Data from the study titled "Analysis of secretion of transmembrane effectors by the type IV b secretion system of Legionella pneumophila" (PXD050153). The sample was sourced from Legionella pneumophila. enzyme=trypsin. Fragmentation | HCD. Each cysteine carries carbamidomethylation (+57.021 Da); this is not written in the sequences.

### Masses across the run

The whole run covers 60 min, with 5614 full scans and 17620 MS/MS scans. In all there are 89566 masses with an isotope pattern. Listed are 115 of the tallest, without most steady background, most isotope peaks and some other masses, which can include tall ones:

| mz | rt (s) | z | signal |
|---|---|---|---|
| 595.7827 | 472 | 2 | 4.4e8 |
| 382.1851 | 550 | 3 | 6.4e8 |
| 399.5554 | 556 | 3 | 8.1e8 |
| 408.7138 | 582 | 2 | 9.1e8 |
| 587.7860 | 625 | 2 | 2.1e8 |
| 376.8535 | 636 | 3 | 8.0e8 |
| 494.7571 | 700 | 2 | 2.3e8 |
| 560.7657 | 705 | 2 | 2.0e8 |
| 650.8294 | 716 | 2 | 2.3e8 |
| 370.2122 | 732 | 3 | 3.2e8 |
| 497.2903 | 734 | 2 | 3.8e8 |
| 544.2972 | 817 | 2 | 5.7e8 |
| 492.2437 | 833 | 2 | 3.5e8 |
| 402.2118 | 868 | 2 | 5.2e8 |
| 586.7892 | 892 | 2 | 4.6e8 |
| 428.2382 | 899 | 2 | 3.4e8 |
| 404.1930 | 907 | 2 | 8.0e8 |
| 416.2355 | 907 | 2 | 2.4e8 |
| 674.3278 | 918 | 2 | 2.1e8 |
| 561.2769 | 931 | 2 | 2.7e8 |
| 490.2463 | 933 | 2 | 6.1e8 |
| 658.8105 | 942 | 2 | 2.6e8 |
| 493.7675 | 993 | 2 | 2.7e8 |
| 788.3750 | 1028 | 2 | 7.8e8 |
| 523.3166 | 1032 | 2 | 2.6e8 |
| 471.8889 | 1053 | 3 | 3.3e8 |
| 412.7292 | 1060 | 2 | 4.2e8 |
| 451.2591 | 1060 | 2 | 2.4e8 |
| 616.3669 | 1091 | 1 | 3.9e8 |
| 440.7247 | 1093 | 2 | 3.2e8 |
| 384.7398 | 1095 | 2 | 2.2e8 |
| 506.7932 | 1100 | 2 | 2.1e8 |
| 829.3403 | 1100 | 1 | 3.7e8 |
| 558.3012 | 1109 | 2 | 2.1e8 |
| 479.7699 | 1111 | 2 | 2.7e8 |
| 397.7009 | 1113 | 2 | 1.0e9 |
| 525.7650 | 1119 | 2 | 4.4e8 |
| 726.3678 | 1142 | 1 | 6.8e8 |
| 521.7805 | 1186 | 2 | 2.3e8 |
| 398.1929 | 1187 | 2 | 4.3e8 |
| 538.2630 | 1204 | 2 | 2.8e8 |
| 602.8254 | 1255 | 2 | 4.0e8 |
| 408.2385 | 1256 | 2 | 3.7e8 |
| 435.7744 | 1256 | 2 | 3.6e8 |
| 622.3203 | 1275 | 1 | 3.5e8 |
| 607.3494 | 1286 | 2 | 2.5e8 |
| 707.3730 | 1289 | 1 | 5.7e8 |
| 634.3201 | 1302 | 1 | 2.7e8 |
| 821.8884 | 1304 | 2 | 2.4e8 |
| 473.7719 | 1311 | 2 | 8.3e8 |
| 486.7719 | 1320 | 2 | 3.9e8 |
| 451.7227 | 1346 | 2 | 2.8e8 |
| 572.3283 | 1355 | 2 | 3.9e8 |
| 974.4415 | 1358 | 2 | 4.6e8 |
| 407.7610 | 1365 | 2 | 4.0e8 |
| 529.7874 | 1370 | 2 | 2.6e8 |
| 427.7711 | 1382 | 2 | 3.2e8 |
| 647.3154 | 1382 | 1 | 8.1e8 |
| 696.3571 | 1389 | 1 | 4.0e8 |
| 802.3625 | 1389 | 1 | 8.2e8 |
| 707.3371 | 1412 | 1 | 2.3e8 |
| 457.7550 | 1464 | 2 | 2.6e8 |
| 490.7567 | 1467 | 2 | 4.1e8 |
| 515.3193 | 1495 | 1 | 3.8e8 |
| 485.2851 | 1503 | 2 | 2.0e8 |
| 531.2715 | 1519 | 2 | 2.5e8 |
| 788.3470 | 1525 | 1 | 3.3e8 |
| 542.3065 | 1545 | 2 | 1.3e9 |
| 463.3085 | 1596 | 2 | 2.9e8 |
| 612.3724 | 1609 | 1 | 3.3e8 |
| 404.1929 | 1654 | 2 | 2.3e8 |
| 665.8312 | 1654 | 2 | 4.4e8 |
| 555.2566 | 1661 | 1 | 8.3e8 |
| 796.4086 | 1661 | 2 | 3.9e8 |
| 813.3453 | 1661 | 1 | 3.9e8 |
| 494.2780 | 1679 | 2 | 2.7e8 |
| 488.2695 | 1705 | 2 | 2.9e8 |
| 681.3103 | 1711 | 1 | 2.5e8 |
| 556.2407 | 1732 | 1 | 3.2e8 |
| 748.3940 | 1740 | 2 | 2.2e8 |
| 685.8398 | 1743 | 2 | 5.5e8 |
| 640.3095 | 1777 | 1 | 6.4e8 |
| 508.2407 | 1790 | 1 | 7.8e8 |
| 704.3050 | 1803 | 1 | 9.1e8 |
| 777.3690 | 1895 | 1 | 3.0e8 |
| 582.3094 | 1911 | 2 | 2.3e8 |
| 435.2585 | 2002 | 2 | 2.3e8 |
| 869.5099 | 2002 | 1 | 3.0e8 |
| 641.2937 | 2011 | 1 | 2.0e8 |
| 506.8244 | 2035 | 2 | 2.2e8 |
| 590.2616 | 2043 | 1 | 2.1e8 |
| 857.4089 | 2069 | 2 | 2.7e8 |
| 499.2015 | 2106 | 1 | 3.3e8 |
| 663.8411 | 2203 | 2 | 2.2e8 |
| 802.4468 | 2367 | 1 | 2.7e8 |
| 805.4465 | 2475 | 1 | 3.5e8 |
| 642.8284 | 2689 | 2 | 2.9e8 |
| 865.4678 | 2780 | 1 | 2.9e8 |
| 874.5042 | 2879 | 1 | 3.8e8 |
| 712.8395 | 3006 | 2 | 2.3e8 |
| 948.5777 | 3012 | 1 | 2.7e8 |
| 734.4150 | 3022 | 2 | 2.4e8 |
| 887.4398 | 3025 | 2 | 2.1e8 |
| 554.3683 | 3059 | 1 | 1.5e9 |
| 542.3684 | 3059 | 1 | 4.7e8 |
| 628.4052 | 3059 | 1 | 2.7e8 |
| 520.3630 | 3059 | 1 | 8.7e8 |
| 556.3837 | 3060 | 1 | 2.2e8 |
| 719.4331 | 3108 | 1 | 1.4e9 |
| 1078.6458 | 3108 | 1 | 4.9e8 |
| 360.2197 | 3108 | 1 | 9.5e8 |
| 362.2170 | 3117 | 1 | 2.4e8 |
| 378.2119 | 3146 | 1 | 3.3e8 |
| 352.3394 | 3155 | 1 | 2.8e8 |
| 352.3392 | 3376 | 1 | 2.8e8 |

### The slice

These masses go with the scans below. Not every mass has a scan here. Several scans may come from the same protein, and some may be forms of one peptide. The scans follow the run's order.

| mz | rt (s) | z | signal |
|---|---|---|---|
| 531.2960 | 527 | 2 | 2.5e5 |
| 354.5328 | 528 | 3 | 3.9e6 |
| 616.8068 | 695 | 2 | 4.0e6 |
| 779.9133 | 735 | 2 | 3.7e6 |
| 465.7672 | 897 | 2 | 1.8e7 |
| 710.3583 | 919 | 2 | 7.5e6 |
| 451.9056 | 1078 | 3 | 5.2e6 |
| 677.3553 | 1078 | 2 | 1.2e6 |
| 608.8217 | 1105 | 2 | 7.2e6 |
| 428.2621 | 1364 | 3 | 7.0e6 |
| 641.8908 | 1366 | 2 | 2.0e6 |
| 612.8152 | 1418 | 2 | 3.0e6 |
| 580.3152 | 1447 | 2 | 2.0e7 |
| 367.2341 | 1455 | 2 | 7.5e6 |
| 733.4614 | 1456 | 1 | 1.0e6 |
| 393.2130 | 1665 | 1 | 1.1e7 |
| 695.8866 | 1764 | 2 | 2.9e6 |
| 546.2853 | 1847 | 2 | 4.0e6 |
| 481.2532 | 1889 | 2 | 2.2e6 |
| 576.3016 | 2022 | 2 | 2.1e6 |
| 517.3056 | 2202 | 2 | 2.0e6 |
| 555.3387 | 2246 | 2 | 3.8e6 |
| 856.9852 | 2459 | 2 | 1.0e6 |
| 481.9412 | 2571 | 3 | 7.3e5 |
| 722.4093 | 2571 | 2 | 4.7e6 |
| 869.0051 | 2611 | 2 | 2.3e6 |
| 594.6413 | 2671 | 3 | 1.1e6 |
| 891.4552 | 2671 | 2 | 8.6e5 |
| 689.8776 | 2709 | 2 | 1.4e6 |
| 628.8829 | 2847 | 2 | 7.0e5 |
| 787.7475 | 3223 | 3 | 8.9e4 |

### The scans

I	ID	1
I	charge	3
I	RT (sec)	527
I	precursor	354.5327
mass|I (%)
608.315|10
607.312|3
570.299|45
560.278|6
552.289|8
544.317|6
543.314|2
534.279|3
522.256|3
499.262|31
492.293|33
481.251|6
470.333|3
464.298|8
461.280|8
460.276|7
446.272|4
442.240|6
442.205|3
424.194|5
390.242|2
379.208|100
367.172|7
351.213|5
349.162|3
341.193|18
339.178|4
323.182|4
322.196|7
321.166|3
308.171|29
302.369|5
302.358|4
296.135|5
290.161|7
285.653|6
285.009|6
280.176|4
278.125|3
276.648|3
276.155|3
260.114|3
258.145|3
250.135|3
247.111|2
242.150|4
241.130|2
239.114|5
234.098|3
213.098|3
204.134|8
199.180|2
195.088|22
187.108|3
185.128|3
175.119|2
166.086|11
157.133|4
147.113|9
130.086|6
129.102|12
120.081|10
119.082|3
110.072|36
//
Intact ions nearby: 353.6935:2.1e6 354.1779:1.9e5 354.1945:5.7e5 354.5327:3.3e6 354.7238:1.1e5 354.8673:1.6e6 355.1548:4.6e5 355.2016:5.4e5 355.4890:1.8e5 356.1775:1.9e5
Best candidate: HGIAIAGTHGK
Estimated confidence: confident, 99%
Source protein: UDP-N-acetylmuramate--L-alanine ligase (murC, Q5ZSA5)
Peak identities: 379.208 b4 | 570.299 y6 | 110.072 imm H | 492.293 b5 | 499.262 y5 | 308.171 b3 | 195.088 b2 | 341.193 y3 | 129.102 y1-H2O | 147.113 y1 | 552.289 y6-H2O | 464.298 a5 | 204.134 y2 | 290.161 b3-H2O | 367.172 int. AGTH | 481.251 y5-H2O | 285.653 y6++ | 442.240 y4 | 130.086 y1-NH3 | 239.114 int. TH | 296.135 int. GTH | 351.213 a4 | 280.176 a3 | 157.133 int. IA-CO | 242.150 int. GIA | 323.182 y3-H2O | 276.648 y6-H2O++ | 185.128 int. IA | 250.135 y5++ | 278.125 int. GTH-H2O | 187.108 y2-NH3 | 241.130 y5-H2O++

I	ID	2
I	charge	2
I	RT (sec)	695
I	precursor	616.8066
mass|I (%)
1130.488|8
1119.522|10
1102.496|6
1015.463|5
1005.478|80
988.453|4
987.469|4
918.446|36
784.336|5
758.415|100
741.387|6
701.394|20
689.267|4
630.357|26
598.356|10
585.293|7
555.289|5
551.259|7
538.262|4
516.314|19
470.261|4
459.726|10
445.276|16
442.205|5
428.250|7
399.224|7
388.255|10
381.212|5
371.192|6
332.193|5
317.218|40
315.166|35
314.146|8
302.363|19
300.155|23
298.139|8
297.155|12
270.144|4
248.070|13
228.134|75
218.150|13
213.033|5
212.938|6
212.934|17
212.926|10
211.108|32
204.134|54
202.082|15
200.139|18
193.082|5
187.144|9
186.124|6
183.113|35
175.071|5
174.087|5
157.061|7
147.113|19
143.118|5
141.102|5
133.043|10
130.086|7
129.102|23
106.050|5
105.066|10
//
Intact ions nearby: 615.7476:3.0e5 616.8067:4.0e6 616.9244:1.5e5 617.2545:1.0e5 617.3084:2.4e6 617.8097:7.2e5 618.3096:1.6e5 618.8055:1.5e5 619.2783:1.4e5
Best candidate: LNSCGANAQLGK
Estimated confidence: confident, 99%
Source protein: UDP-N-acetylmuramate--L-alanine ligase (murC, Q5ZSA5)
Peak identities: 758.415 y8 | 1005.478 y10 | 228.134 b2 | 204.134 y2 | 317.218 y3 | 918.446 y9 | 315.166 b3 | 211.108 b2-NH3 | 630.357 y6 | 129.102 y1-H2O | 701.394 y7 | 516.314 y5 | 147.113 y1 | 200.139 a2 | 445.276 y4 | 202.082 int. NS | 248.070 int. SC | 297.155 b3-H2O | 133.043 imm C(cam) | 1119.522 y11 | 459.726 y9++ | 298.139 b3-NH3 | 314.146 int. NAQ | 428.250 y4-NH3 | 551.259 y11-H2O++ | 130.086 y1-NH3 | 741.387 y8-NH3 | 186.124 y2-H2O | 1102.496 y11-NH3 | 174.087 int. NS-CO | 987.469 y10-H2O | 988.453 y10-NH3

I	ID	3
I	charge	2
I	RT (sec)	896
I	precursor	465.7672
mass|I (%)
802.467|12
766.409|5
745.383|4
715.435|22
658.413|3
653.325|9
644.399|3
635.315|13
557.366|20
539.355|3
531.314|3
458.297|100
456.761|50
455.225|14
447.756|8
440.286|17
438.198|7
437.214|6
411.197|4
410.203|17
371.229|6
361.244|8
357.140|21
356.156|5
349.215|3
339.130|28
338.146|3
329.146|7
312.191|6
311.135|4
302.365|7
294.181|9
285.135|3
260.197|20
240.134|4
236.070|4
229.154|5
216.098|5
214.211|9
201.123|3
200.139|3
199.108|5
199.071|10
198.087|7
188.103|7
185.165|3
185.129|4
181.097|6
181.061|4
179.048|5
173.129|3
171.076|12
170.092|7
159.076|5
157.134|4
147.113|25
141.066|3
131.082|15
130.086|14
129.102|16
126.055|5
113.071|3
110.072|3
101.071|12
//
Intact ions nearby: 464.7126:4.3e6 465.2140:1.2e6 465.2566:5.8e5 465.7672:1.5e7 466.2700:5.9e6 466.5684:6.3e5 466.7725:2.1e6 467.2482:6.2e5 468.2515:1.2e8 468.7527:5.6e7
Best candidate: QSGTVPTLK
Estimated confidence: confident, 99%
Source protein: Lysosomal dipeptide transporter MFSD1 (C3928_03930, A0A2S6F3D6)
Peak identities: 458.297 y4 | 456.761 parent-H2O++ | 147.113 y1 | 715.435 y7 | 357.140 b4-NH3 | 557.366 y5 | 260.197 y2 | 440.286 y4-H2O | 129.102 y1-H2O | 131.082 int. GT-CO | 455.225 b5-H2O | 130.086 y1-NH3 | 802.467 y8 | 101.071 a1 | 199.071 b2-NH3 | 294.181 int. PTL-H2O | 653.325 b7-H2O | 361.244 y3 | 198.087 b2-H2O | 188.103 a2 | 312.191 int. PTL | 181.097 int. PT-H2O | 216.098 b2 | 159.076 int. GT | 199.108 int. PT | 766.409 b8-H2O | 356.156 b4-H2O | 201.123 int. TV | 173.129 int. TV-CO | 141.066 int. GT-H2O | 349.215 y7-H2O++ | 658.413 y6 | 539.355 y5-H2O

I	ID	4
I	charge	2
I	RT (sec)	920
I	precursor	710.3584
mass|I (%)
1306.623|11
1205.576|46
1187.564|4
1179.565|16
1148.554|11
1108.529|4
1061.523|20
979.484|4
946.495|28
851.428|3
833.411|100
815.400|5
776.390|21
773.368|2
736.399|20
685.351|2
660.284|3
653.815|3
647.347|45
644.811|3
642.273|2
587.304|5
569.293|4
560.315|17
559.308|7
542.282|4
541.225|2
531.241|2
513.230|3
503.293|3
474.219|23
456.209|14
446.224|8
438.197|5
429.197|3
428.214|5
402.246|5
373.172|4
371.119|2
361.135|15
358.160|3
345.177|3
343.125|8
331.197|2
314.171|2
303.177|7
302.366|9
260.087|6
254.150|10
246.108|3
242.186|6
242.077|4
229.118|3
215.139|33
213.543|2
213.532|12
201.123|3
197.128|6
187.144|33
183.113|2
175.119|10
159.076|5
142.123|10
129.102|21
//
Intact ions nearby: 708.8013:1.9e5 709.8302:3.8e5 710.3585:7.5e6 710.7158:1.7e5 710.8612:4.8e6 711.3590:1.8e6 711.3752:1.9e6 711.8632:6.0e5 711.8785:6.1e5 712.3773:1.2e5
Best candidate: ITGSDLGESGTVQR
Estimated confidence: confident, 99%
Source protein: UDP-N-acetylmuramate--L-alanine ligase (murC, Q5ZSA5)
Peak identities: 833.411 y8 | 1205.576 y12 | 647.347 y6 | 187.144 a2 | 215.139 b2 | 946.495 y9 | 474.219 b5 | 776.390 y7 | 1061.523 y10 | 560.315 y5 | 361.135 int. TGSD | 456.209 b5-H2O | 1148.554 y11 | 1306.623 y13 | 254.150 b3-H2O | 175.119 y1 | 446.224 a5 | 303.177 y2 | 559.308 a6 | 260.087 int. GSD | 197.128 b2-H2O | 159.076 int. TG | 402.246 y3 | 815.400 y8-H2O | 587.304 b6 | 1187.564 y12-H2O | 242.077 int. GSD-H2O | 373.172 int. GSDL | 569.293 b6-H2O | 345.177 int. SGTV | 229.118 int. DL | 503.293 y4 | 653.815 y13++ | 246.108 int. TGS | 201.123 int. TV | 644.811 y13-H2O++ | 773.368 b8 | 183.113 int. TV-H2O
Further peaks fit a co-eluting peptide: LKAEQDPSITYR [z=2] - 242.186 b2 | 685.351 b6 | 736.399 y6 | 851.428 y7 | 979.484 y8 | 1108.529 y9 | 1179.565 y10

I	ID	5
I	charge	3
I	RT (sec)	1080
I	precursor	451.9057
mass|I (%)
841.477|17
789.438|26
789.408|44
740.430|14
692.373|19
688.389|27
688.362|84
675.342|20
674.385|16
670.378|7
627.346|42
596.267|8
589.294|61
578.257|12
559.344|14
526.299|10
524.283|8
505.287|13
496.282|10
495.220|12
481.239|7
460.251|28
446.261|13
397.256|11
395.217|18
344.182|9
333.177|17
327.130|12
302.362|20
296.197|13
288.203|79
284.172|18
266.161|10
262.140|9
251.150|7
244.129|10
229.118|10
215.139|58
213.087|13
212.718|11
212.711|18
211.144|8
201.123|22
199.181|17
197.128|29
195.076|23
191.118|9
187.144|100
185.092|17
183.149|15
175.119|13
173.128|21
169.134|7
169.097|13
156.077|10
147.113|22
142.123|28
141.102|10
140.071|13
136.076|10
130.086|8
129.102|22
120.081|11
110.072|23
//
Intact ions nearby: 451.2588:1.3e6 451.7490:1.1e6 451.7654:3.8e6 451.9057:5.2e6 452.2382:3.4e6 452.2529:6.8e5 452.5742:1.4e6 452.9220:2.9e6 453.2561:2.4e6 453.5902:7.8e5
Best candidate: QTDPATLTELHK
Estimated confidence: confident, 99%
Source protein: NAD-glutamate dehydrogenase (JBJ86_02955, A0AAN5PHI2)
Peak identities: 627.346 y5 | 110.072 imm H | 147.113 y1 | 129.102 y1-H2O | 284.172 y2 | 841.477 y7 | 740.430 y6 | 505.287 y9++ | 213.087 b2-NH3 | 327.130 b3-H2O | 495.220 b5-H2O | 397.256 y3 | 526.299 y4 | 496.282 y9-H2O++ | 266.161 y2-H2O | 596.267 b6-H2O | 130.086 y1-NH3

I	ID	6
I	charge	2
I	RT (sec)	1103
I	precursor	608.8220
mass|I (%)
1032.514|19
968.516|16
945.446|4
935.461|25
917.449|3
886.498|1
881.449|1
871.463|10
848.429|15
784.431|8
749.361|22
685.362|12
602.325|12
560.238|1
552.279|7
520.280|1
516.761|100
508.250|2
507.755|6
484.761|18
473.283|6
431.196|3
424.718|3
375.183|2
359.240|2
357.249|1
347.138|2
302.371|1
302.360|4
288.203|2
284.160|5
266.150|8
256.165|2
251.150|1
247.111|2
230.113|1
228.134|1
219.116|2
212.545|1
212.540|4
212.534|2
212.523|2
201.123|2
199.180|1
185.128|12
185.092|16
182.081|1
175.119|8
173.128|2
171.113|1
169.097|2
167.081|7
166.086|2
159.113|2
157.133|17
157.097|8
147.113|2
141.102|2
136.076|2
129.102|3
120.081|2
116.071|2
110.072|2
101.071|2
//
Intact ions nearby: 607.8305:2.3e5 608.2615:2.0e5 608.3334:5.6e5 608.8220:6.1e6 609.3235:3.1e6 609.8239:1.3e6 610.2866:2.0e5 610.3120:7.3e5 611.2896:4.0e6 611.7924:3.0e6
Best candidate: IAPSVM[Oxidation]ENALR
Estimated confidence: confident, 99%
Source protein: Lysosomal dipeptide transporter MFSD1 (C3928_03930, A0A2S6F3D6)
Peak identities: 516.761 y9++ | 935.461 y8 | 749.361 y6 | 1032.514 y9 | 484.761 y9-CH4SO++ | 157.133 a2 | 968.516 y9-CH4SO | 185.092 int. PS | 848.429 y7 | 185.128 b2 | 602.325 y5 | 685.362 y6-CH4SO | 871.463 y8-CH4SO | 157.097 int. PS-CO | 266.150 int. PSV-H2O | 175.119 y1 | 784.431 y7-CH4SO | 552.279 y10++ | 167.081 int. PS-H2O | 473.283 y4 | 507.755 y9-H2O++ | 284.160 int. PSV | 917.449 y8-H2O | 424.718 y7++ | 431.196 int. PSVM[Oxidation] | 219.116 int. VM[Oxidation]-CO | 169.097 int. AP | 288.203 y2 | 359.240 y3 | 508.250 y9-NH3++ | 141.102 int. AP-CO | 247.111 int. VM[Oxidation] | 375.183 y6++ | 560.238 int. PSVM[Oxidation]E | 520.280 y10-CH4SO++

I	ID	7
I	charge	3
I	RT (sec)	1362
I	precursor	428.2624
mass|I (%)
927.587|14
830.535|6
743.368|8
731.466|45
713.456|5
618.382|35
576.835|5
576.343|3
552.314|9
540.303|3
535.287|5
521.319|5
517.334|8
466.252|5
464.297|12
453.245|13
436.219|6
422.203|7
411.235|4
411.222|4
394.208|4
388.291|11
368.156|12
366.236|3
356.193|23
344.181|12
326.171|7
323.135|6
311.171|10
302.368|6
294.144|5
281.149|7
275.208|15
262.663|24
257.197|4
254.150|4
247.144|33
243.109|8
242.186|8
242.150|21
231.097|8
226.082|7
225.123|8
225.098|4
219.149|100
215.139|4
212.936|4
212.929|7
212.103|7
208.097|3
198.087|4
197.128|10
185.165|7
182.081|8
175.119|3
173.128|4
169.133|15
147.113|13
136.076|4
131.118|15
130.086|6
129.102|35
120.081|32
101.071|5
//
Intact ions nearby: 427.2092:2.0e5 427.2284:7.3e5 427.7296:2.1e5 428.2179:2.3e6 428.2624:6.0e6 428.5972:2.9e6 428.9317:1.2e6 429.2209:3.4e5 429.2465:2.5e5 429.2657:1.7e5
Best candidate: IQNPVLTEIKK
Estimated confidence: confident, 99%
Source protein: Type IV pilus assembly protein PilN (NCTC12000_01086, A0A378K2G2)
Peak identities: 731.466 y6 | 618.382 y5 | 129.102 y1-H2O | 356.193 b3 | 242.150 b2 | 275.208 y2 | 927.587 y8 | 453.245 b4 | 147.113 y1 | 464.297 y8++ | 344.181 int. LTE | 388.291 y3 | 311.171 int. NPV | 552.314 b5 | 517.334 y4 | 225.123 b2-NH3 | 326.171 int. LTE-H2O | 436.219 b4-NH3 | 830.535 y7 | 130.086 y1-NH3 | 101.071 imm Q | 713.456 y6-H2O | 576.835 y10-NH3++ | 535.287 b5-NH3 | 521.319 y9++ | 257.197 y2-H2O | 366.236 y6++ | 576.343 y10-H2O++ | 540.303 int. PVLTE

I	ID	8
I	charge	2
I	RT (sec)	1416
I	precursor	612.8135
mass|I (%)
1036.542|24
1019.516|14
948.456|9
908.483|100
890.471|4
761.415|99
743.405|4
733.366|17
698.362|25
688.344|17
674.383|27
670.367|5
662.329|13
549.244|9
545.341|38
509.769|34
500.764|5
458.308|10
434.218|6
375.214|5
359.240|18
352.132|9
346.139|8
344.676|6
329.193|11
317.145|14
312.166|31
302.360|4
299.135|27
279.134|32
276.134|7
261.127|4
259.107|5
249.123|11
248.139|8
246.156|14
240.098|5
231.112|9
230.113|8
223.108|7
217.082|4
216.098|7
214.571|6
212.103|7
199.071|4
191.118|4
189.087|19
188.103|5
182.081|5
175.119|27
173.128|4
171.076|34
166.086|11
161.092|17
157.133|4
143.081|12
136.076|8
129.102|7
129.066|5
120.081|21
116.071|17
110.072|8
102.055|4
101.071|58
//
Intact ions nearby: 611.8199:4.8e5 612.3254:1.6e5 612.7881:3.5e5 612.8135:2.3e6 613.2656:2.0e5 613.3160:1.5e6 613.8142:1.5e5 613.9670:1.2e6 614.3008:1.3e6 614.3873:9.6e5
Best candidate: STQFSESVLAR
Estimated confidence: confident, 99%
Source protein: NAD-glutamate dehydrogenase (JBJ86_02955, A0AAN5PHI2)
Peak identities: 908.483 y8 | 761.415 y7 | 101.071 imm Q | 545.341 y5 | 171.076 b2-H2O | 509.769 y9-H2O++ | 175.119 y1 | 674.383 y6 | 299.135 b3-H2O | 1036.542 y9 | 120.081 imm F | 189.087 b2 | 359.240 y3 | 161.092 a2 | 246.156 y2 | 317.145 b3 | 1019.516 y9-NH3 | 458.308 y4 | 248.139 int. QF-CO | 230.113 int. TQ | 276.134 int. QF | 212.103 int. TQ-H2O | 217.082 int. SE | 890.471 y8-H2O | 102.055 imm E | 199.071 int. SE-H2O | 743.405 y7-H2O

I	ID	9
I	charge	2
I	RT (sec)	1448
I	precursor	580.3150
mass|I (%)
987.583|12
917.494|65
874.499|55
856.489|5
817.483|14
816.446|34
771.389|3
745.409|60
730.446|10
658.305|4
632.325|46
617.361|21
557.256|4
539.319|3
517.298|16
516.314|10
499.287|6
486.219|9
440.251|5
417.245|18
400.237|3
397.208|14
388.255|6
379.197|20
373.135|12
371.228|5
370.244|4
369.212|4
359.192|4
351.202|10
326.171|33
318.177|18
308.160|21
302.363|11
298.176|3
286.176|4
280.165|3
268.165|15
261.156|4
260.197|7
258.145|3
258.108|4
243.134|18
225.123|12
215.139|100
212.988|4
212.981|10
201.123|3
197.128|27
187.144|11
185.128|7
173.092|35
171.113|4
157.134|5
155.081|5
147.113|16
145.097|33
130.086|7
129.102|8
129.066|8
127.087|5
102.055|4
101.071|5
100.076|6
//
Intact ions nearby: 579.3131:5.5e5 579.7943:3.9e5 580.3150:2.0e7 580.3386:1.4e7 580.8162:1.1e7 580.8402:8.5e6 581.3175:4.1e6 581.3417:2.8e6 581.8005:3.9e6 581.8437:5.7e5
Best candidate: EITALDEQIK
Estimated confidence: confident, 99%
Source protein: Type IV pilus assembly protein PilN (NCTC12000_01086, A0A378K2G2)
Peak identities: 215.139 a2 | 917.494 y8 | 745.409 y6 | 632.325 y5 | 816.446 y7 | 326.171 b3-H2O | 243.134 b2 | 517.298 y4 | 147.113 y1 | 397.208 b4-H2O | 373.135 int. DEQ | 225.123 b2-H2O | 486.219 int. LDEQ | 129.102 y1-H2O | 260.197 y2 | 130.086 y1-NH3 | 185.128 int. AL | 388.255 y3 | 499.287 y4-H2O | 157.134 int. AL-CO | 371.228 y3-NH3 | 101.071 imm Q | 370.244 y3-H2O | 102.055 a1 | 258.108 int. EQ
Further peaks fit a co-eluting peptide: ATIGSITVVGNK [z=2] - 173.092 b2 | 261.156 y2 | 286.176 b3 | 318.177 y3 | 417.245 y4 | 516.314 y5 | 617.361 y6 | 730.446 y7 | 817.483 y8 | 874.499 y9 | 987.583 y10

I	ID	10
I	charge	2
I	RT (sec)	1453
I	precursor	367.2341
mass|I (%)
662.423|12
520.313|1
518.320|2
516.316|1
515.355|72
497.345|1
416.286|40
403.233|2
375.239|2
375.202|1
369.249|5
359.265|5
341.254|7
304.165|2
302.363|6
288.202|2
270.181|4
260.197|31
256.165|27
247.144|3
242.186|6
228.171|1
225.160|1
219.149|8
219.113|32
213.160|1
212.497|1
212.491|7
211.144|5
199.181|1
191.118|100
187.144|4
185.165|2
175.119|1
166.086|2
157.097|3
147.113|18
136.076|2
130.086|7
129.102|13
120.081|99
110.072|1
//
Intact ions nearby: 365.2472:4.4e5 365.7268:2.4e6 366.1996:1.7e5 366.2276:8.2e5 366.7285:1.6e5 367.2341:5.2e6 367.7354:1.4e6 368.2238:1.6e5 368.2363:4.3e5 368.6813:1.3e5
Best candidate: AFVGVLK
Estimated confidence: confident, 99%
Source protein: Lysosomal dipeptide transporter MFSD1 (C3928_03930, A0A2S6F3D6)
Peak identities: 191.118 a2 | 120.081 imm F | 515.355 y5 | 416.286 y4 | 219.113 b2 | 260.197 y2 | 256.165 int. VGV | 147.113 y1 | 129.102 y1-H2O | 662.423 y6 | 219.149 int. FV-CO | 341.254 y3-H2O | 130.086 y1-NH3 | 242.186 y2-H2O | 359.265 y3 | 369.249 int. VGVL | 270.181 int. GVL | 157.097 int. VG | 247.144 int. FV | 185.165 int. VL-CO | 304.165 int. FVG | 403.233 int. FVGV | 213.160 int. VL | 375.202 b4

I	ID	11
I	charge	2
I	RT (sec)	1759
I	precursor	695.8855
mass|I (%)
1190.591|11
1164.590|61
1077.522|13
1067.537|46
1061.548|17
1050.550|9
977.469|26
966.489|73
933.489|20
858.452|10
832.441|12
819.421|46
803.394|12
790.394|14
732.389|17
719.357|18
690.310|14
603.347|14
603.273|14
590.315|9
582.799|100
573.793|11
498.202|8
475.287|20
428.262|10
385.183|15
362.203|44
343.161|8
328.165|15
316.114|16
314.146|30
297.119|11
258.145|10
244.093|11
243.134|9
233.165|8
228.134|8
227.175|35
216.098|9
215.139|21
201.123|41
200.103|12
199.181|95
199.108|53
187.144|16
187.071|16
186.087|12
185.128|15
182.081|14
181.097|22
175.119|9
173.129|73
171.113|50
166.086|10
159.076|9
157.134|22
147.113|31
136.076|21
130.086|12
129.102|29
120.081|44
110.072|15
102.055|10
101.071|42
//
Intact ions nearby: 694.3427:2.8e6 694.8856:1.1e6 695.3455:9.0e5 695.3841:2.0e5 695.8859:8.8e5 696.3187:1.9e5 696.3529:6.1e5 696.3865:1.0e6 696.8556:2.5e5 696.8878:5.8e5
Best candidate: ILPTFSEQISQK
Estimated confidence: confident, 99%
Source protein: NADH:ubiquinone reductase (non-electrogenic) (O6C86_09995, A0AAP3HDQ2)
Peak identities: 582.799 y10++ | 199.181 a2 | 966.489 y8 | 1164.590 y10 | 199.108 int. PT | 171.113 int. PT-CO | 819.421 y7 | 1067.537 y9 | 120.081 imm F | 362.203 y3 | 101.071 imm Q | 227.175 b2 | 147.113 y1 | 129.102 y1-H2O | 181.097 int. PT-H2O | 475.287 y4 | 732.389 y6 | 690.310 int. PTFSEQ | 603.347 y5 | 130.086 y1-NH3 | 573.793 y10-H2O++ | 102.055 imm E | 258.145 y2-NH3 | 216.098 int. SQ
Further peaks fit a co-eluting peptide: SLEGATLEDLGSAK [z=2] - 201.123 b2 | 590.315 y6 | 719.357 y7 | 832.441 y8 | 933.489 y9 | 1061.548 y11 | 1190.591 y12

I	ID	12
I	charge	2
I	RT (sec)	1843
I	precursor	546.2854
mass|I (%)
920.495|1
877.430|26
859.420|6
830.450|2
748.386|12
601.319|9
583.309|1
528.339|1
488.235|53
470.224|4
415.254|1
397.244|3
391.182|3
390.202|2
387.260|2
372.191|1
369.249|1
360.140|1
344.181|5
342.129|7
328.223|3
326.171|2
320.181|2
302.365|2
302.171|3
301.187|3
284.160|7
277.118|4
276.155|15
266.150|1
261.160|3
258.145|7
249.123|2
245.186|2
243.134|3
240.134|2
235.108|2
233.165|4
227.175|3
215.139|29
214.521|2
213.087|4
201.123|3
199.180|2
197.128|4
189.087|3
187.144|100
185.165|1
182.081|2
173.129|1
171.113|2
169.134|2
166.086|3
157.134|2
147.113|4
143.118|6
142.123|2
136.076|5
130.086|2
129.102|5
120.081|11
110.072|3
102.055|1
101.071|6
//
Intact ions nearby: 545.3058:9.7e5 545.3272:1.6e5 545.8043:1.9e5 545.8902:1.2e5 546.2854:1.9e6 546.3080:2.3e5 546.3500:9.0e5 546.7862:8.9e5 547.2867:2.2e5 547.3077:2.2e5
Best candidate: TLEFLPDEK
Estimated confidence: confident, 99%
Source protein: NAD-glutamate dehydrogenase (JBJ86_02955, A0AAN5PHI2)
Peak identities: 187.144 a2 | 488.235 y4 | 215.139 b2 | 877.430 y7 | 276.155 y2 | 748.386 y6 | 120.081 imm F | 601.319 y5 | 342.129 int. PDE | 258.145 y2-H2O | 859.420 y7-H2O | 344.181 b3 | 129.102 y1-H2O | 470.224 y4-H2O | 233.165 int. FL-CO | 277.118 int. EF | 197.128 b2-H2O | 147.113 y1 | 213.087 int. PD | 243.134 int. LE | 391.182 y3 | 261.160 int. FL | 390.202 int. LEF | 326.171 b3-H2O | 249.123 int. EF-CO | 130.086 y1-NH3 | 372.191 int. LEF-H2O | 102.055 imm E | 583.309 y5-H2O

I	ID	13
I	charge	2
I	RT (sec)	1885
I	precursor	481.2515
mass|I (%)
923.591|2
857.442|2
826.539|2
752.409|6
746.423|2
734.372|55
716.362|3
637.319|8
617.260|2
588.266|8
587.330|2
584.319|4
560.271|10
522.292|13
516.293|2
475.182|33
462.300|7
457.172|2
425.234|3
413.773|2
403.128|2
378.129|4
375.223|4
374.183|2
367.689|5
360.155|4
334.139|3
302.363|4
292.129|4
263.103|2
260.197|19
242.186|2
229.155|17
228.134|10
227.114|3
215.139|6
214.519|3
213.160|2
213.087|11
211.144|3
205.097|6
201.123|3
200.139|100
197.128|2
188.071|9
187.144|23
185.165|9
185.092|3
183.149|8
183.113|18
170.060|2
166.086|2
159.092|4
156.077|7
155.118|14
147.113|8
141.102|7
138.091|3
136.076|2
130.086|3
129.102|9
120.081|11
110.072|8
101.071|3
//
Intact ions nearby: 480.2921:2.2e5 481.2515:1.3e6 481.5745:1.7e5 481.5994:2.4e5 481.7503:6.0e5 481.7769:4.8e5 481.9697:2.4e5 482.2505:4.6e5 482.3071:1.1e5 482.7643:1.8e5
Best candidate: NLPDFDLK
Estimated confidence: fairly confident, 95%
Source protein: NAD-glutamate dehydrogenase (JBJ86_02955, A0AAN5PHI2)
Peak identities: 200.139 a2 | 734.372 y6 | 475.182 int. PDFD | 260.197 y2 | 522.292 y4 | 120.081 imm F | 213.087 int. PD | 228.134 b2 | 129.102 y1-H2O | 147.113 y1 | 588.266 int. PDFDL | 183.149 int. LP-CO | 637.319 y5 | 367.689 y6++ | 378.129 int. DFD | 375.223 y3 | 360.155 int. PDF | 130.086 y1-NH3 | 716.362 y6-H2O | 211.144 int. LP | 185.092 int. PD-CO | 263.103 int. DF | 242.186 y2-H2O

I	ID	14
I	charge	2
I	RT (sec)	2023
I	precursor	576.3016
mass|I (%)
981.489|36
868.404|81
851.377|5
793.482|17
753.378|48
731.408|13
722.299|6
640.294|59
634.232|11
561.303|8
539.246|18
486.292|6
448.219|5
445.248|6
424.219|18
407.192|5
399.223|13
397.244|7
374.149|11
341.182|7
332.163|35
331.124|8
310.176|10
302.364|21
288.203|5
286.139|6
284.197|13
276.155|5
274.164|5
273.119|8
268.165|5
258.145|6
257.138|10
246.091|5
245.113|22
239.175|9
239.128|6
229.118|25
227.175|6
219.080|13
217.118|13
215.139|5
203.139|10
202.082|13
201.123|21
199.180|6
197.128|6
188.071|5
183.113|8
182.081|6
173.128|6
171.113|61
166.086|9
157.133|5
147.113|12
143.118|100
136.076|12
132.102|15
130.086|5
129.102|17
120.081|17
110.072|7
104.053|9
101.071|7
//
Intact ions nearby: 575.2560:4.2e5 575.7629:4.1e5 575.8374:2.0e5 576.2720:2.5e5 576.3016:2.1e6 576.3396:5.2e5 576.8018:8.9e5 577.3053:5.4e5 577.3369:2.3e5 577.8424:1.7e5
Best candidate: GLLDITDNYK
Estimated confidence: confident, 99%
Source protein: NAD-glutamate dehydrogenase (JBJ86_02955, A0AAN5PHI2)
Peak identities: 143.118 a2 | 868.404 y7 | 171.113 b2 | 640.294 y5 | 753.378 y6 | 981.489 y8 | 229.118 int. LD | 201.123 int. LD-CO | 539.246 y4 | 424.219 y3 | 129.102 y1-H2O | 284.197 b3 | 399.223 b4 | 147.113 y1 | 136.076 imm Y | 310.176 y2 | 331.124 int. TDN | 199.180 int. LL-CO | 197.128 int. IT-H2O | 227.175 int. LL | 851.377 y7-NH3 | 407.192 y3-NH3 | 215.139 int. IT | 130.086 y1-NH3

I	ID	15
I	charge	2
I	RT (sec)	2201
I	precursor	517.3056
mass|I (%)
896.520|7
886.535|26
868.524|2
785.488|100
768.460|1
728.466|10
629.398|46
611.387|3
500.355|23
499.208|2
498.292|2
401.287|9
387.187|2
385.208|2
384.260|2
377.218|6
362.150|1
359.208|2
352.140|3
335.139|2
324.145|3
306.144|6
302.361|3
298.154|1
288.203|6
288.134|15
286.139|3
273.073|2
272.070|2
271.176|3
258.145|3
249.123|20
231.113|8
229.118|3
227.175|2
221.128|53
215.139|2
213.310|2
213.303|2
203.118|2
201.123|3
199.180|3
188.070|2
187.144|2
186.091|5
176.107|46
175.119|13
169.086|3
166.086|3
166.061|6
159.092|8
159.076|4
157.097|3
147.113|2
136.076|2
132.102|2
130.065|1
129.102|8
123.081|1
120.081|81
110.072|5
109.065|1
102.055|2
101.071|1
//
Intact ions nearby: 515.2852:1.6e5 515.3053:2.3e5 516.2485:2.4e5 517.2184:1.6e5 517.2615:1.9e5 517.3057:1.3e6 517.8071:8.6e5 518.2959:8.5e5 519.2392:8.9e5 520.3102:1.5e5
Best candidate: FTGVEVLLR
Estimated confidence: confident, 99%
Source protein: EAL domain-containing protein (JBJ86_01315, A0AAN5PEL2)
Peak identities: 785.488 y7 | 120.081 imm F | 221.128 a2 | 629.398 y5 | 886.535 y8 | 500.355 y4 | 249.123 b2 | 288.134 b3-H2O | 175.119 y1 | 728.466 y6 | 401.287 y3 | 129.102 int. GV-CO | 231.113 b2-H2O | 288.203 y2 | 306.144 b3 | 159.076 int. TG | 286.139 int. GVE | 157.097 int. GV | 229.118 int. VE | 199.180 int. LL-CO | 258.145 int. TGV | 611.387 y5-H2O | 201.123 int. VE-CO | 271.176 y2-NH3 | 384.260 y3-NH3 | 868.524 y8-H2O | 227.175 int. LL | 385.208 int. GVEV | 102.055 imm E | 387.187 int. TGVE | 768.460 y7-NH3

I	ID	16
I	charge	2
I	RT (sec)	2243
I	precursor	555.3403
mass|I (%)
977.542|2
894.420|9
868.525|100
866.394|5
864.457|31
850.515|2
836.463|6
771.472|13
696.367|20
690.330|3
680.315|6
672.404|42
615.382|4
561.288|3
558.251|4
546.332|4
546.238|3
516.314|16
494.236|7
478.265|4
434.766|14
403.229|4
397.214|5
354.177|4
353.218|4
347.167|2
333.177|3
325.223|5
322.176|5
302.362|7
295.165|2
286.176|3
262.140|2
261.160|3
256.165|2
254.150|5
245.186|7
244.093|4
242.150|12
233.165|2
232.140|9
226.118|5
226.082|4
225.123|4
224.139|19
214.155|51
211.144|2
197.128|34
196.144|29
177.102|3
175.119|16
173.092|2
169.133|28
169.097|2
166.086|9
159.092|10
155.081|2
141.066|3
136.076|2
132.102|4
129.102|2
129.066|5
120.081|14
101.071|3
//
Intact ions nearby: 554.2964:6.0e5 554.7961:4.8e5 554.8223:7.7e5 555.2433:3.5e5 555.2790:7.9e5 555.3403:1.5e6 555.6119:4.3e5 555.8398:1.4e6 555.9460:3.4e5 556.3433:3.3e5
Best candidate: QLPVGVLLDR
Estimated confidence: confident, 99%
Source protein: Lysosomal dipeptide transporter MFSD1 (C3928_03930, A0A2S6F3D6)
Peak identities: 868.525 y8 | 214.155 a2 | 672.404 y6 | 197.128 int. PV | 169.133 int. PV-CO | 224.139 b2-H2O | 516.314 y4 | 175.119 y1 | 434.766 y8++ | 771.472 y7 | 242.150 b2 | 254.150 int. PVG | 322.176 b3-NH3 | 403.229 y3 | 478.265 b5-NH3 | 615.382 y5 | 546.332 parent-H2O++ | 353.218 int. PVGV | 225.123 b2-NH3 | 101.071 a1 | 256.165 int. VGV | 850.515 y8-H2O | 211.144 int. LP

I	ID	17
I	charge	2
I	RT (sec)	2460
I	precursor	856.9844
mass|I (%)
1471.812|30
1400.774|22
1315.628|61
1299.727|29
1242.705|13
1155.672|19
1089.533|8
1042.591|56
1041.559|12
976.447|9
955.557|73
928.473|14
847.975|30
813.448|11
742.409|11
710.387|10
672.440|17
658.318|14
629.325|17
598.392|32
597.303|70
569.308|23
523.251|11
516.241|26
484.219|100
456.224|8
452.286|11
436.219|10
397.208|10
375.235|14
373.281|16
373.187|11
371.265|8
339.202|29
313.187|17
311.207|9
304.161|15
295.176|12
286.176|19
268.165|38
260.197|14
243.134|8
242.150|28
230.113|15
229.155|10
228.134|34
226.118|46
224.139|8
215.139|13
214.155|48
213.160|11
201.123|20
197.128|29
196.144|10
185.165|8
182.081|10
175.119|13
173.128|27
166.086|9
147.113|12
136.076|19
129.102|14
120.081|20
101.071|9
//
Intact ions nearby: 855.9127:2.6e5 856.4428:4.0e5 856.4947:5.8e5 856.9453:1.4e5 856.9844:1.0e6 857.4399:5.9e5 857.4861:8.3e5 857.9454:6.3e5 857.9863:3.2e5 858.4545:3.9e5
Best candidate: QIATGSLSPADIAISIR
Estimated confidence: confident, 99%
Source protein: NADH:ubiquinone reductase (non-electrogenic) (O6C86_09995, A0AAP3HDQ2)
Peak identities: 955.557 y9 | 1042.591 y10 | 214.155 a2 | 268.165 int. IAT-H2O | 847.975 parent-H2O++ | 1471.812 y15 | 1299.727 y13 | 242.150 b2 | 1400.774 y14 | 286.176 int. IAT | 1155.672 y11 | 313.187 b3 | 672.440 y6 | 230.113 int. ATG | 375.235 y3 | 175.119 y1 | 1242.705 y12 | 295.176 b3-H2O | 397.208 b4-NH3 | 101.071 a1 | 224.139 b2-H2O

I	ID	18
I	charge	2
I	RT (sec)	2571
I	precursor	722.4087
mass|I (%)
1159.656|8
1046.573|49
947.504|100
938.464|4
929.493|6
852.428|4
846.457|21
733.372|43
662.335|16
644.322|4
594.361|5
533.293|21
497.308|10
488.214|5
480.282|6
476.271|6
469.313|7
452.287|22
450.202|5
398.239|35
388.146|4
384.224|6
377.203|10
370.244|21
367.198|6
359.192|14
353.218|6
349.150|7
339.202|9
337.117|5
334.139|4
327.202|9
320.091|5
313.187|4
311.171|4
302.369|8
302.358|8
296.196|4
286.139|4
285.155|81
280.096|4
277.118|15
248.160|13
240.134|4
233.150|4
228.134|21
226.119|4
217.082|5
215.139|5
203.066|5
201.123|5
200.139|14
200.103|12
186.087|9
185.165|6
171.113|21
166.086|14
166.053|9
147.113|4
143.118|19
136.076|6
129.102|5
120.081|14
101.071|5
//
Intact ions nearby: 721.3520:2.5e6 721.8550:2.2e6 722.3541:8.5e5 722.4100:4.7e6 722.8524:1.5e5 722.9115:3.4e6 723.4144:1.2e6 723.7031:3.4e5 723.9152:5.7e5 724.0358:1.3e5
Best candidate: GLNLVTIAEGVETK
Estimated confidence: confident, 99%
Source protein: EAL domain-containing protein (JBJ86_01315, A0AAN5PEL2)
Peak identities: 947.504 y9 | 285.155 b3 | 1046.573 y10 | 733.372 y7 | 398.239 b4 | 370.244 a4 | 846.457 y8 | 533.293 y5 | 228.134 int. LN | 171.113 b2 | 143.118 a2 | 662.335 y6 | 359.192 y3-H2O | 200.139 int. LN-CO | 248.160 y2 | 377.203 y3 | 497.308 b5 | 327.202 int. NLV | 1159.656 y11 | 469.313 a5 | 480.282 b5-NH3 | 929.493 y9-H2O | 476.271 y4 | 129.102 y1-H2O | 215.139 int. TI | 201.123 int. VT | 147.113 y1 | 286.139 int. EGV | 644.322 y6-H2O

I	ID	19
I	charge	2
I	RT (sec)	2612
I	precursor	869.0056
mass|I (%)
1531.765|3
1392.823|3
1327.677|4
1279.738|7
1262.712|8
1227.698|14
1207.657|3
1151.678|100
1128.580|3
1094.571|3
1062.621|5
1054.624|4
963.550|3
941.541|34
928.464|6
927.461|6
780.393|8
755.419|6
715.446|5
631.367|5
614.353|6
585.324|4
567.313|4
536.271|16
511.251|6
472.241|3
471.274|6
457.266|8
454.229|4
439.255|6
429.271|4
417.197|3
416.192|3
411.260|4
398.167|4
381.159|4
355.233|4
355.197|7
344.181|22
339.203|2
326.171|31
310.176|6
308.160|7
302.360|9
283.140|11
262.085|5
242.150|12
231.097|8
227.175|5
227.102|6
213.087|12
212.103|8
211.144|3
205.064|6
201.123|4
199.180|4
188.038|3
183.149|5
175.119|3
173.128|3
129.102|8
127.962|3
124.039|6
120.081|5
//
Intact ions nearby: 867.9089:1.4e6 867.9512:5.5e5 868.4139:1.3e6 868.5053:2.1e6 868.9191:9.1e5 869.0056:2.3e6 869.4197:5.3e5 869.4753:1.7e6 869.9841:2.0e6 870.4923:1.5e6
Best candidate: ETILQPIPETGLGVLR selected as M+1
Estimated confidence: confident, 99%
Source protein: NAD-glutamate dehydrogenase (JBJ86_02955, A0AAN5PHI2)
Peak identities: 1151.678 y11 | 941.541 y9 | 326.171 b3-H2O | 344.181 b3 | 213.087 b2-H2O | 242.150 int. LQ | 231.097 b2 | 457.266 b4 | 1262.712 y12-NH3 | 1279.738 y12 | 471.274 y9++ | 439.255 b4-H2O | 227.102 int. PE | 631.367 y12-H2O++ | 227.175 int. IL | 183.149 int. PI-CO | 715.446 y7 | 355.233 int. ILQ | 567.313 b5-H2O | 585.324 b5 | 199.180 int. IL-CO | 429.271 a4 | 1054.624 y10 | 1392.823 y13 | 211.144 int. PI | 175.119 y1 | 339.203 int. LQP

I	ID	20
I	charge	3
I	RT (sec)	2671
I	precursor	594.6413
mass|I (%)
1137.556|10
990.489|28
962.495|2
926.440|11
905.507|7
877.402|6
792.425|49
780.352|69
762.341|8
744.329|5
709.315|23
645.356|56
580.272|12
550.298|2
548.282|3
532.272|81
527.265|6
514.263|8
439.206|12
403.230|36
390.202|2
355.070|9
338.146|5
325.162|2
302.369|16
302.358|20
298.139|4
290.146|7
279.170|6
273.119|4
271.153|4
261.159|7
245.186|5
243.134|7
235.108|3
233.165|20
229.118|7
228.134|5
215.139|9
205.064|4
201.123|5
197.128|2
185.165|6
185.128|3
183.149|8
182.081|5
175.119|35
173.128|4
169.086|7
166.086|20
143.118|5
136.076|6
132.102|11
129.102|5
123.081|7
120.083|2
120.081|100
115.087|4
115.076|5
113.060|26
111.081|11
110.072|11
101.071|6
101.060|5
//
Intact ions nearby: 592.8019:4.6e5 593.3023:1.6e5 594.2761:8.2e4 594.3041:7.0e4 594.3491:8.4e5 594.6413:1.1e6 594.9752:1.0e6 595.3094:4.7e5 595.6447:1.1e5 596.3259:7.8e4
Best candidate: DDVLHEAPIFIEIDR
Estimated confidence: confident, 99%
Source protein: NAD-glutamate dehydrogenase (JBJ86_02955, A0AAN5PHI2)
Peak identities: 120.081 imm F | 532.272 y4 | 780.352 b7 | 645.356 y5 | 792.425 y6 | 403.230 y3 | 175.119 y1 | 990.489 b9 | 709.315 b6 | 233.165 int. IF-CO | 580.272 b5 | 439.206 b8++ | 110.072 imm H | 1137.556 b10 | 215.139 int. IE-CO | 762.341 b7-H2O | 514.263 y4-H2O | 290.146 y2 | 243.134 int. IE | 261.159 int. IF | 229.118 int. ID | 905.507 y7 | 877.402 b8 | 338.146 int. HEA | 201.123 int. ID-CO | 298.139 int. EAP | 273.119 y2-NH3 | 390.202 int. FIE | 962.495 a9

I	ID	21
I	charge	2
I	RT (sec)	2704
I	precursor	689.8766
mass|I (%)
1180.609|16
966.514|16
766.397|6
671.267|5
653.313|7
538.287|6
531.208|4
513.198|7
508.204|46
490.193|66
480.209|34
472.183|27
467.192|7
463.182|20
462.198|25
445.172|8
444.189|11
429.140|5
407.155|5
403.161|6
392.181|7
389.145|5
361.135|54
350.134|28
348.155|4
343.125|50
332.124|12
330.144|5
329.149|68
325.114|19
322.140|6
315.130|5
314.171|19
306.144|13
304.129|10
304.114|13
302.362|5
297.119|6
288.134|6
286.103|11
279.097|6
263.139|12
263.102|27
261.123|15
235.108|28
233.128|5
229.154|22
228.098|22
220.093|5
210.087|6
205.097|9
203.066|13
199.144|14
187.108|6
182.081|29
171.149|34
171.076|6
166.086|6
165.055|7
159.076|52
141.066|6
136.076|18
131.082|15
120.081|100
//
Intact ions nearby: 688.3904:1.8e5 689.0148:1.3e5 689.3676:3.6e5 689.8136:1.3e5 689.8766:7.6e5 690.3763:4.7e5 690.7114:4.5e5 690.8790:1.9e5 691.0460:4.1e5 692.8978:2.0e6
Best candidate: VVDVSLIDYLDK
Estimated confidence: fairly confident, 90%
Source protein: DUF1460 domain-containing protein (O6C86_14400, A0AAP3HFY9)
Peak identities: 171.149 a2 | 314.171 b3 | 136.076 imm Y | 966.514 y8 | 1180.609 y10 | 199.144 b2 | 653.313 y5 | 766.397 y6 | 538.287 y4

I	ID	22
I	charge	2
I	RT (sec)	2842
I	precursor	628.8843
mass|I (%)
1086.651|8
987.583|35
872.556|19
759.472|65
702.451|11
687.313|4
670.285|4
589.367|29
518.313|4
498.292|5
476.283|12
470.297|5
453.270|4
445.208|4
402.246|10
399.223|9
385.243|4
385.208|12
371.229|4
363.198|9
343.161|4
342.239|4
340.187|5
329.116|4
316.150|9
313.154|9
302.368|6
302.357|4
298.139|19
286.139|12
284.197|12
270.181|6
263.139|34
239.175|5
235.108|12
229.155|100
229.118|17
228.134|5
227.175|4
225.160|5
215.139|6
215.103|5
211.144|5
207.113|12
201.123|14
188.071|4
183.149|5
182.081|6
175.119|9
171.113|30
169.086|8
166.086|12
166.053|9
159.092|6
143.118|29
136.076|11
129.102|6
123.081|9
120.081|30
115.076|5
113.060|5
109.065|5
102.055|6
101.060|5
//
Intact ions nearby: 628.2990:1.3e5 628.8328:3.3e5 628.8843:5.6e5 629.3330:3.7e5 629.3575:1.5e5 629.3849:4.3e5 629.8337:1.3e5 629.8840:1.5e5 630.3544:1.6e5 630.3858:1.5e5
Best candidate: GLVDLGIIITSR
Estimated confidence: confident, 99%
Source protein: Lysosomal dipeptide transporter MFSD1 (C3928_03930, A0A2S6F3D6)
Peak identities: 759.472 y7 | 987.583 y9 | 171.113 b2 | 143.118 a2 | 589.367 y5 | 872.556 y8 | 284.197 int. LGI | 476.283 y4 | 385.208 b4 | 286.139 int. DLG | 702.451 y6 | 363.198 y3 | 399.223 int. DLGI | 175.119 y1 | 1086.651 y10 | 270.181 b3 | 498.292 b5 | 470.297 a5

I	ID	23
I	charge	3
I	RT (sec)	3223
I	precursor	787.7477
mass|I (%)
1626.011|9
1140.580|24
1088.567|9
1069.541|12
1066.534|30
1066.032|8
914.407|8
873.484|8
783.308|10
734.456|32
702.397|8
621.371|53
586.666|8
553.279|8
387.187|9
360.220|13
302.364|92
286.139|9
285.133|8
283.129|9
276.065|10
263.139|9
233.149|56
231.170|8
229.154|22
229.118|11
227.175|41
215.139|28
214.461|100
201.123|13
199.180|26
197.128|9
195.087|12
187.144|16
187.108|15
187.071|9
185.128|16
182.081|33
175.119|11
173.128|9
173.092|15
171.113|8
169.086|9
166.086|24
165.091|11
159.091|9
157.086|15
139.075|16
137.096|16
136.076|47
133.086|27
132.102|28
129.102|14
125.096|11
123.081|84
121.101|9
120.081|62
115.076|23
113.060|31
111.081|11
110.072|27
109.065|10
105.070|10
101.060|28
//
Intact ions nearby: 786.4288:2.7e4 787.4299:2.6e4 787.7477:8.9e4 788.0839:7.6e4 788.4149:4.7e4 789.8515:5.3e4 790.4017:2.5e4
Best candidate: unassigned

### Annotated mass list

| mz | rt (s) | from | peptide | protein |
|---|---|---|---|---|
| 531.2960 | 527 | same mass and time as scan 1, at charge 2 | HGIAIAGTHGK | murC |
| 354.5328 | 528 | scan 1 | HGIAIAGTHGK | murC |
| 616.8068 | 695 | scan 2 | LNSCGANAQLGK | murC |
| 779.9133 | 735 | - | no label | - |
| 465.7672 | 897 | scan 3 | QSGTVPTLK | Lysosomal dipeptide transporter MFSD1 (A0A2S6F3D6) |
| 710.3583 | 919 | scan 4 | ITGSDLGESGTVQR | murC |
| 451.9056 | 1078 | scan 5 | QTDPATLTELHK | NAD-glutamate dehydrogenase (A0AAN5PHI2) |
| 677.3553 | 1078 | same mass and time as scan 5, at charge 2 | QTDPATLTELHK | NAD-glutamate dehydrogenase (A0AAN5PHI2) |
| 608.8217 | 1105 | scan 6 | IAPSVM[Oxidation]ENALR | Lysosomal dipeptide transporter MFSD1 (A0A2S6F3D6) |
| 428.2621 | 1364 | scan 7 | IQNPVLTEIKK | Type IV pilus assembly protein PilN (A0A378K2G2) |
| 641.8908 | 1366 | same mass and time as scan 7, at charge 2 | IQNPVLTEIKK | Type IV pilus assembly protein PilN (A0A378K2G2) |
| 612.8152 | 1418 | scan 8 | STQFSESVLAR | NAD-glutamate dehydrogenase (A0AAN5PHI2) |
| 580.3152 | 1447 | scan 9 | EITALDEQIK | Type IV pilus assembly protein PilN (A0A378K2G2) |
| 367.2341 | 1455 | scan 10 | AFVGVLK | Lysosomal dipeptide transporter MFSD1 (A0A2S6F3D6) |
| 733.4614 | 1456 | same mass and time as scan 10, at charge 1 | AFVGVLK | Lysosomal dipeptide transporter MFSD1 (A0A2S6F3D6) |
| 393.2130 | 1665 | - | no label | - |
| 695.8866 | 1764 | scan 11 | ILPTFSEQISQK | NADH:ubiquinone reductase (non-electrogenic) (A0AAP3HDQ2) |
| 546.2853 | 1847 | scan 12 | TLEFLPDEK | NAD-glutamate dehydrogenase (A0AAN5PHI2) |
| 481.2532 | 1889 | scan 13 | NLPDFDLK | NAD-glutamate dehydrogenase (A0AAN5PHI2) |
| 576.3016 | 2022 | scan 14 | GLLDITDNYK | NAD-glutamate dehydrogenase (A0AAN5PHI2) |
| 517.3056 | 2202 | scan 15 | FTGVEVLLR | EAL domain-containing protein (A0AAN5PEL2) |
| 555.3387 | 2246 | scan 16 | QLPVGVLLDR | Lysosomal dipeptide transporter MFSD1 (A0A2S6F3D6) |
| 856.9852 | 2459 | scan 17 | QIATGSLSPADIAISIR | NADH:ubiquinone reductase (non-electrogenic) (A0AAP3HDQ2) |
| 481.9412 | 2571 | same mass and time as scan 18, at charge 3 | GLNLVTIAEGVETK | EAL domain-containing protein (A0AAN5PEL2) |
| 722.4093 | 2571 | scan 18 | GLNLVTIAEGVETK | EAL domain-containing protein (A0AAN5PEL2) |
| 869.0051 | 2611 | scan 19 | ETILQPIPETGLGVLR selected as M+1 | NAD-glutamate dehydrogenase (A0AAN5PHI2) |
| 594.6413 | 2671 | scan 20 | DDVLHEAPIFIEIDR | NAD-glutamate dehydrogenase (A0AAN5PHI2) |
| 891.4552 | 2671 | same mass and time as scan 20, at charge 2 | DDVLHEAPIFIEIDR | NAD-glutamate dehydrogenase (A0AAN5PHI2) |
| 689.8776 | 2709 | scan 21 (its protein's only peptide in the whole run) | VVDVSLIDYLDK | DUF1460 domain-containing protein (A0AAP3HFY9) (rests on one peptide) |
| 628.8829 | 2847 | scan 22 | GLVDLGIIITSR | Lysosomal dipeptide transporter MFSD1 (A0A2S6F3D6) |
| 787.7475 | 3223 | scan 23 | no label | - |

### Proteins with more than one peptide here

- Scans 1, 2 and 4: 3 peptides of UDP-N-acetylmuramate--L-alanine ligase (murC, Q5ZSA5). These scans cover residues 42-55, 116-126 and 152-163 of its 469 residues.
- Scans 3, 6, 10, 16 and 22: 5 peptides of Lysosomal dipeptide transporter MFSD1 (C3928_03930, A0A2S6F3D6). These scans cover residues 32-42, 67-76, 120-126, 199-207 and 209-220 of its 430 residues.
- Scans 5, 8, 12, 13, 14, 19 and 20: 7 peptides of NAD-glutamate dehydrogenase (JBJ86_02955, A0AAN5PHI2). These scans cover residues 153-179, 252-267, 458-468, 479-486, 883-892 and 1254-1262 of its 1625 residues.
- Scans 7 and 9: 2 peptides of Type IV pilus assembly protein PilN (NCTC12000_01086, A0A378K2G2). These scans cover residues 60-69 and 150-160 of its 182 residues.
- Scans 11 and 17: 2 peptides of NADH:ubiquinone reductase (non-electrogenic) (O6C86_09995, A0AAP3HDQ2). These scans cover residues 357-373 and 516-527 of its 738 residues.
- Scans 15 and 18: 2 peptides of EAL domain-containing protein (JBJ86_01315, A0AAN5PEL2). These scans cover residues 308-316 and 482-495 of its 532 residues.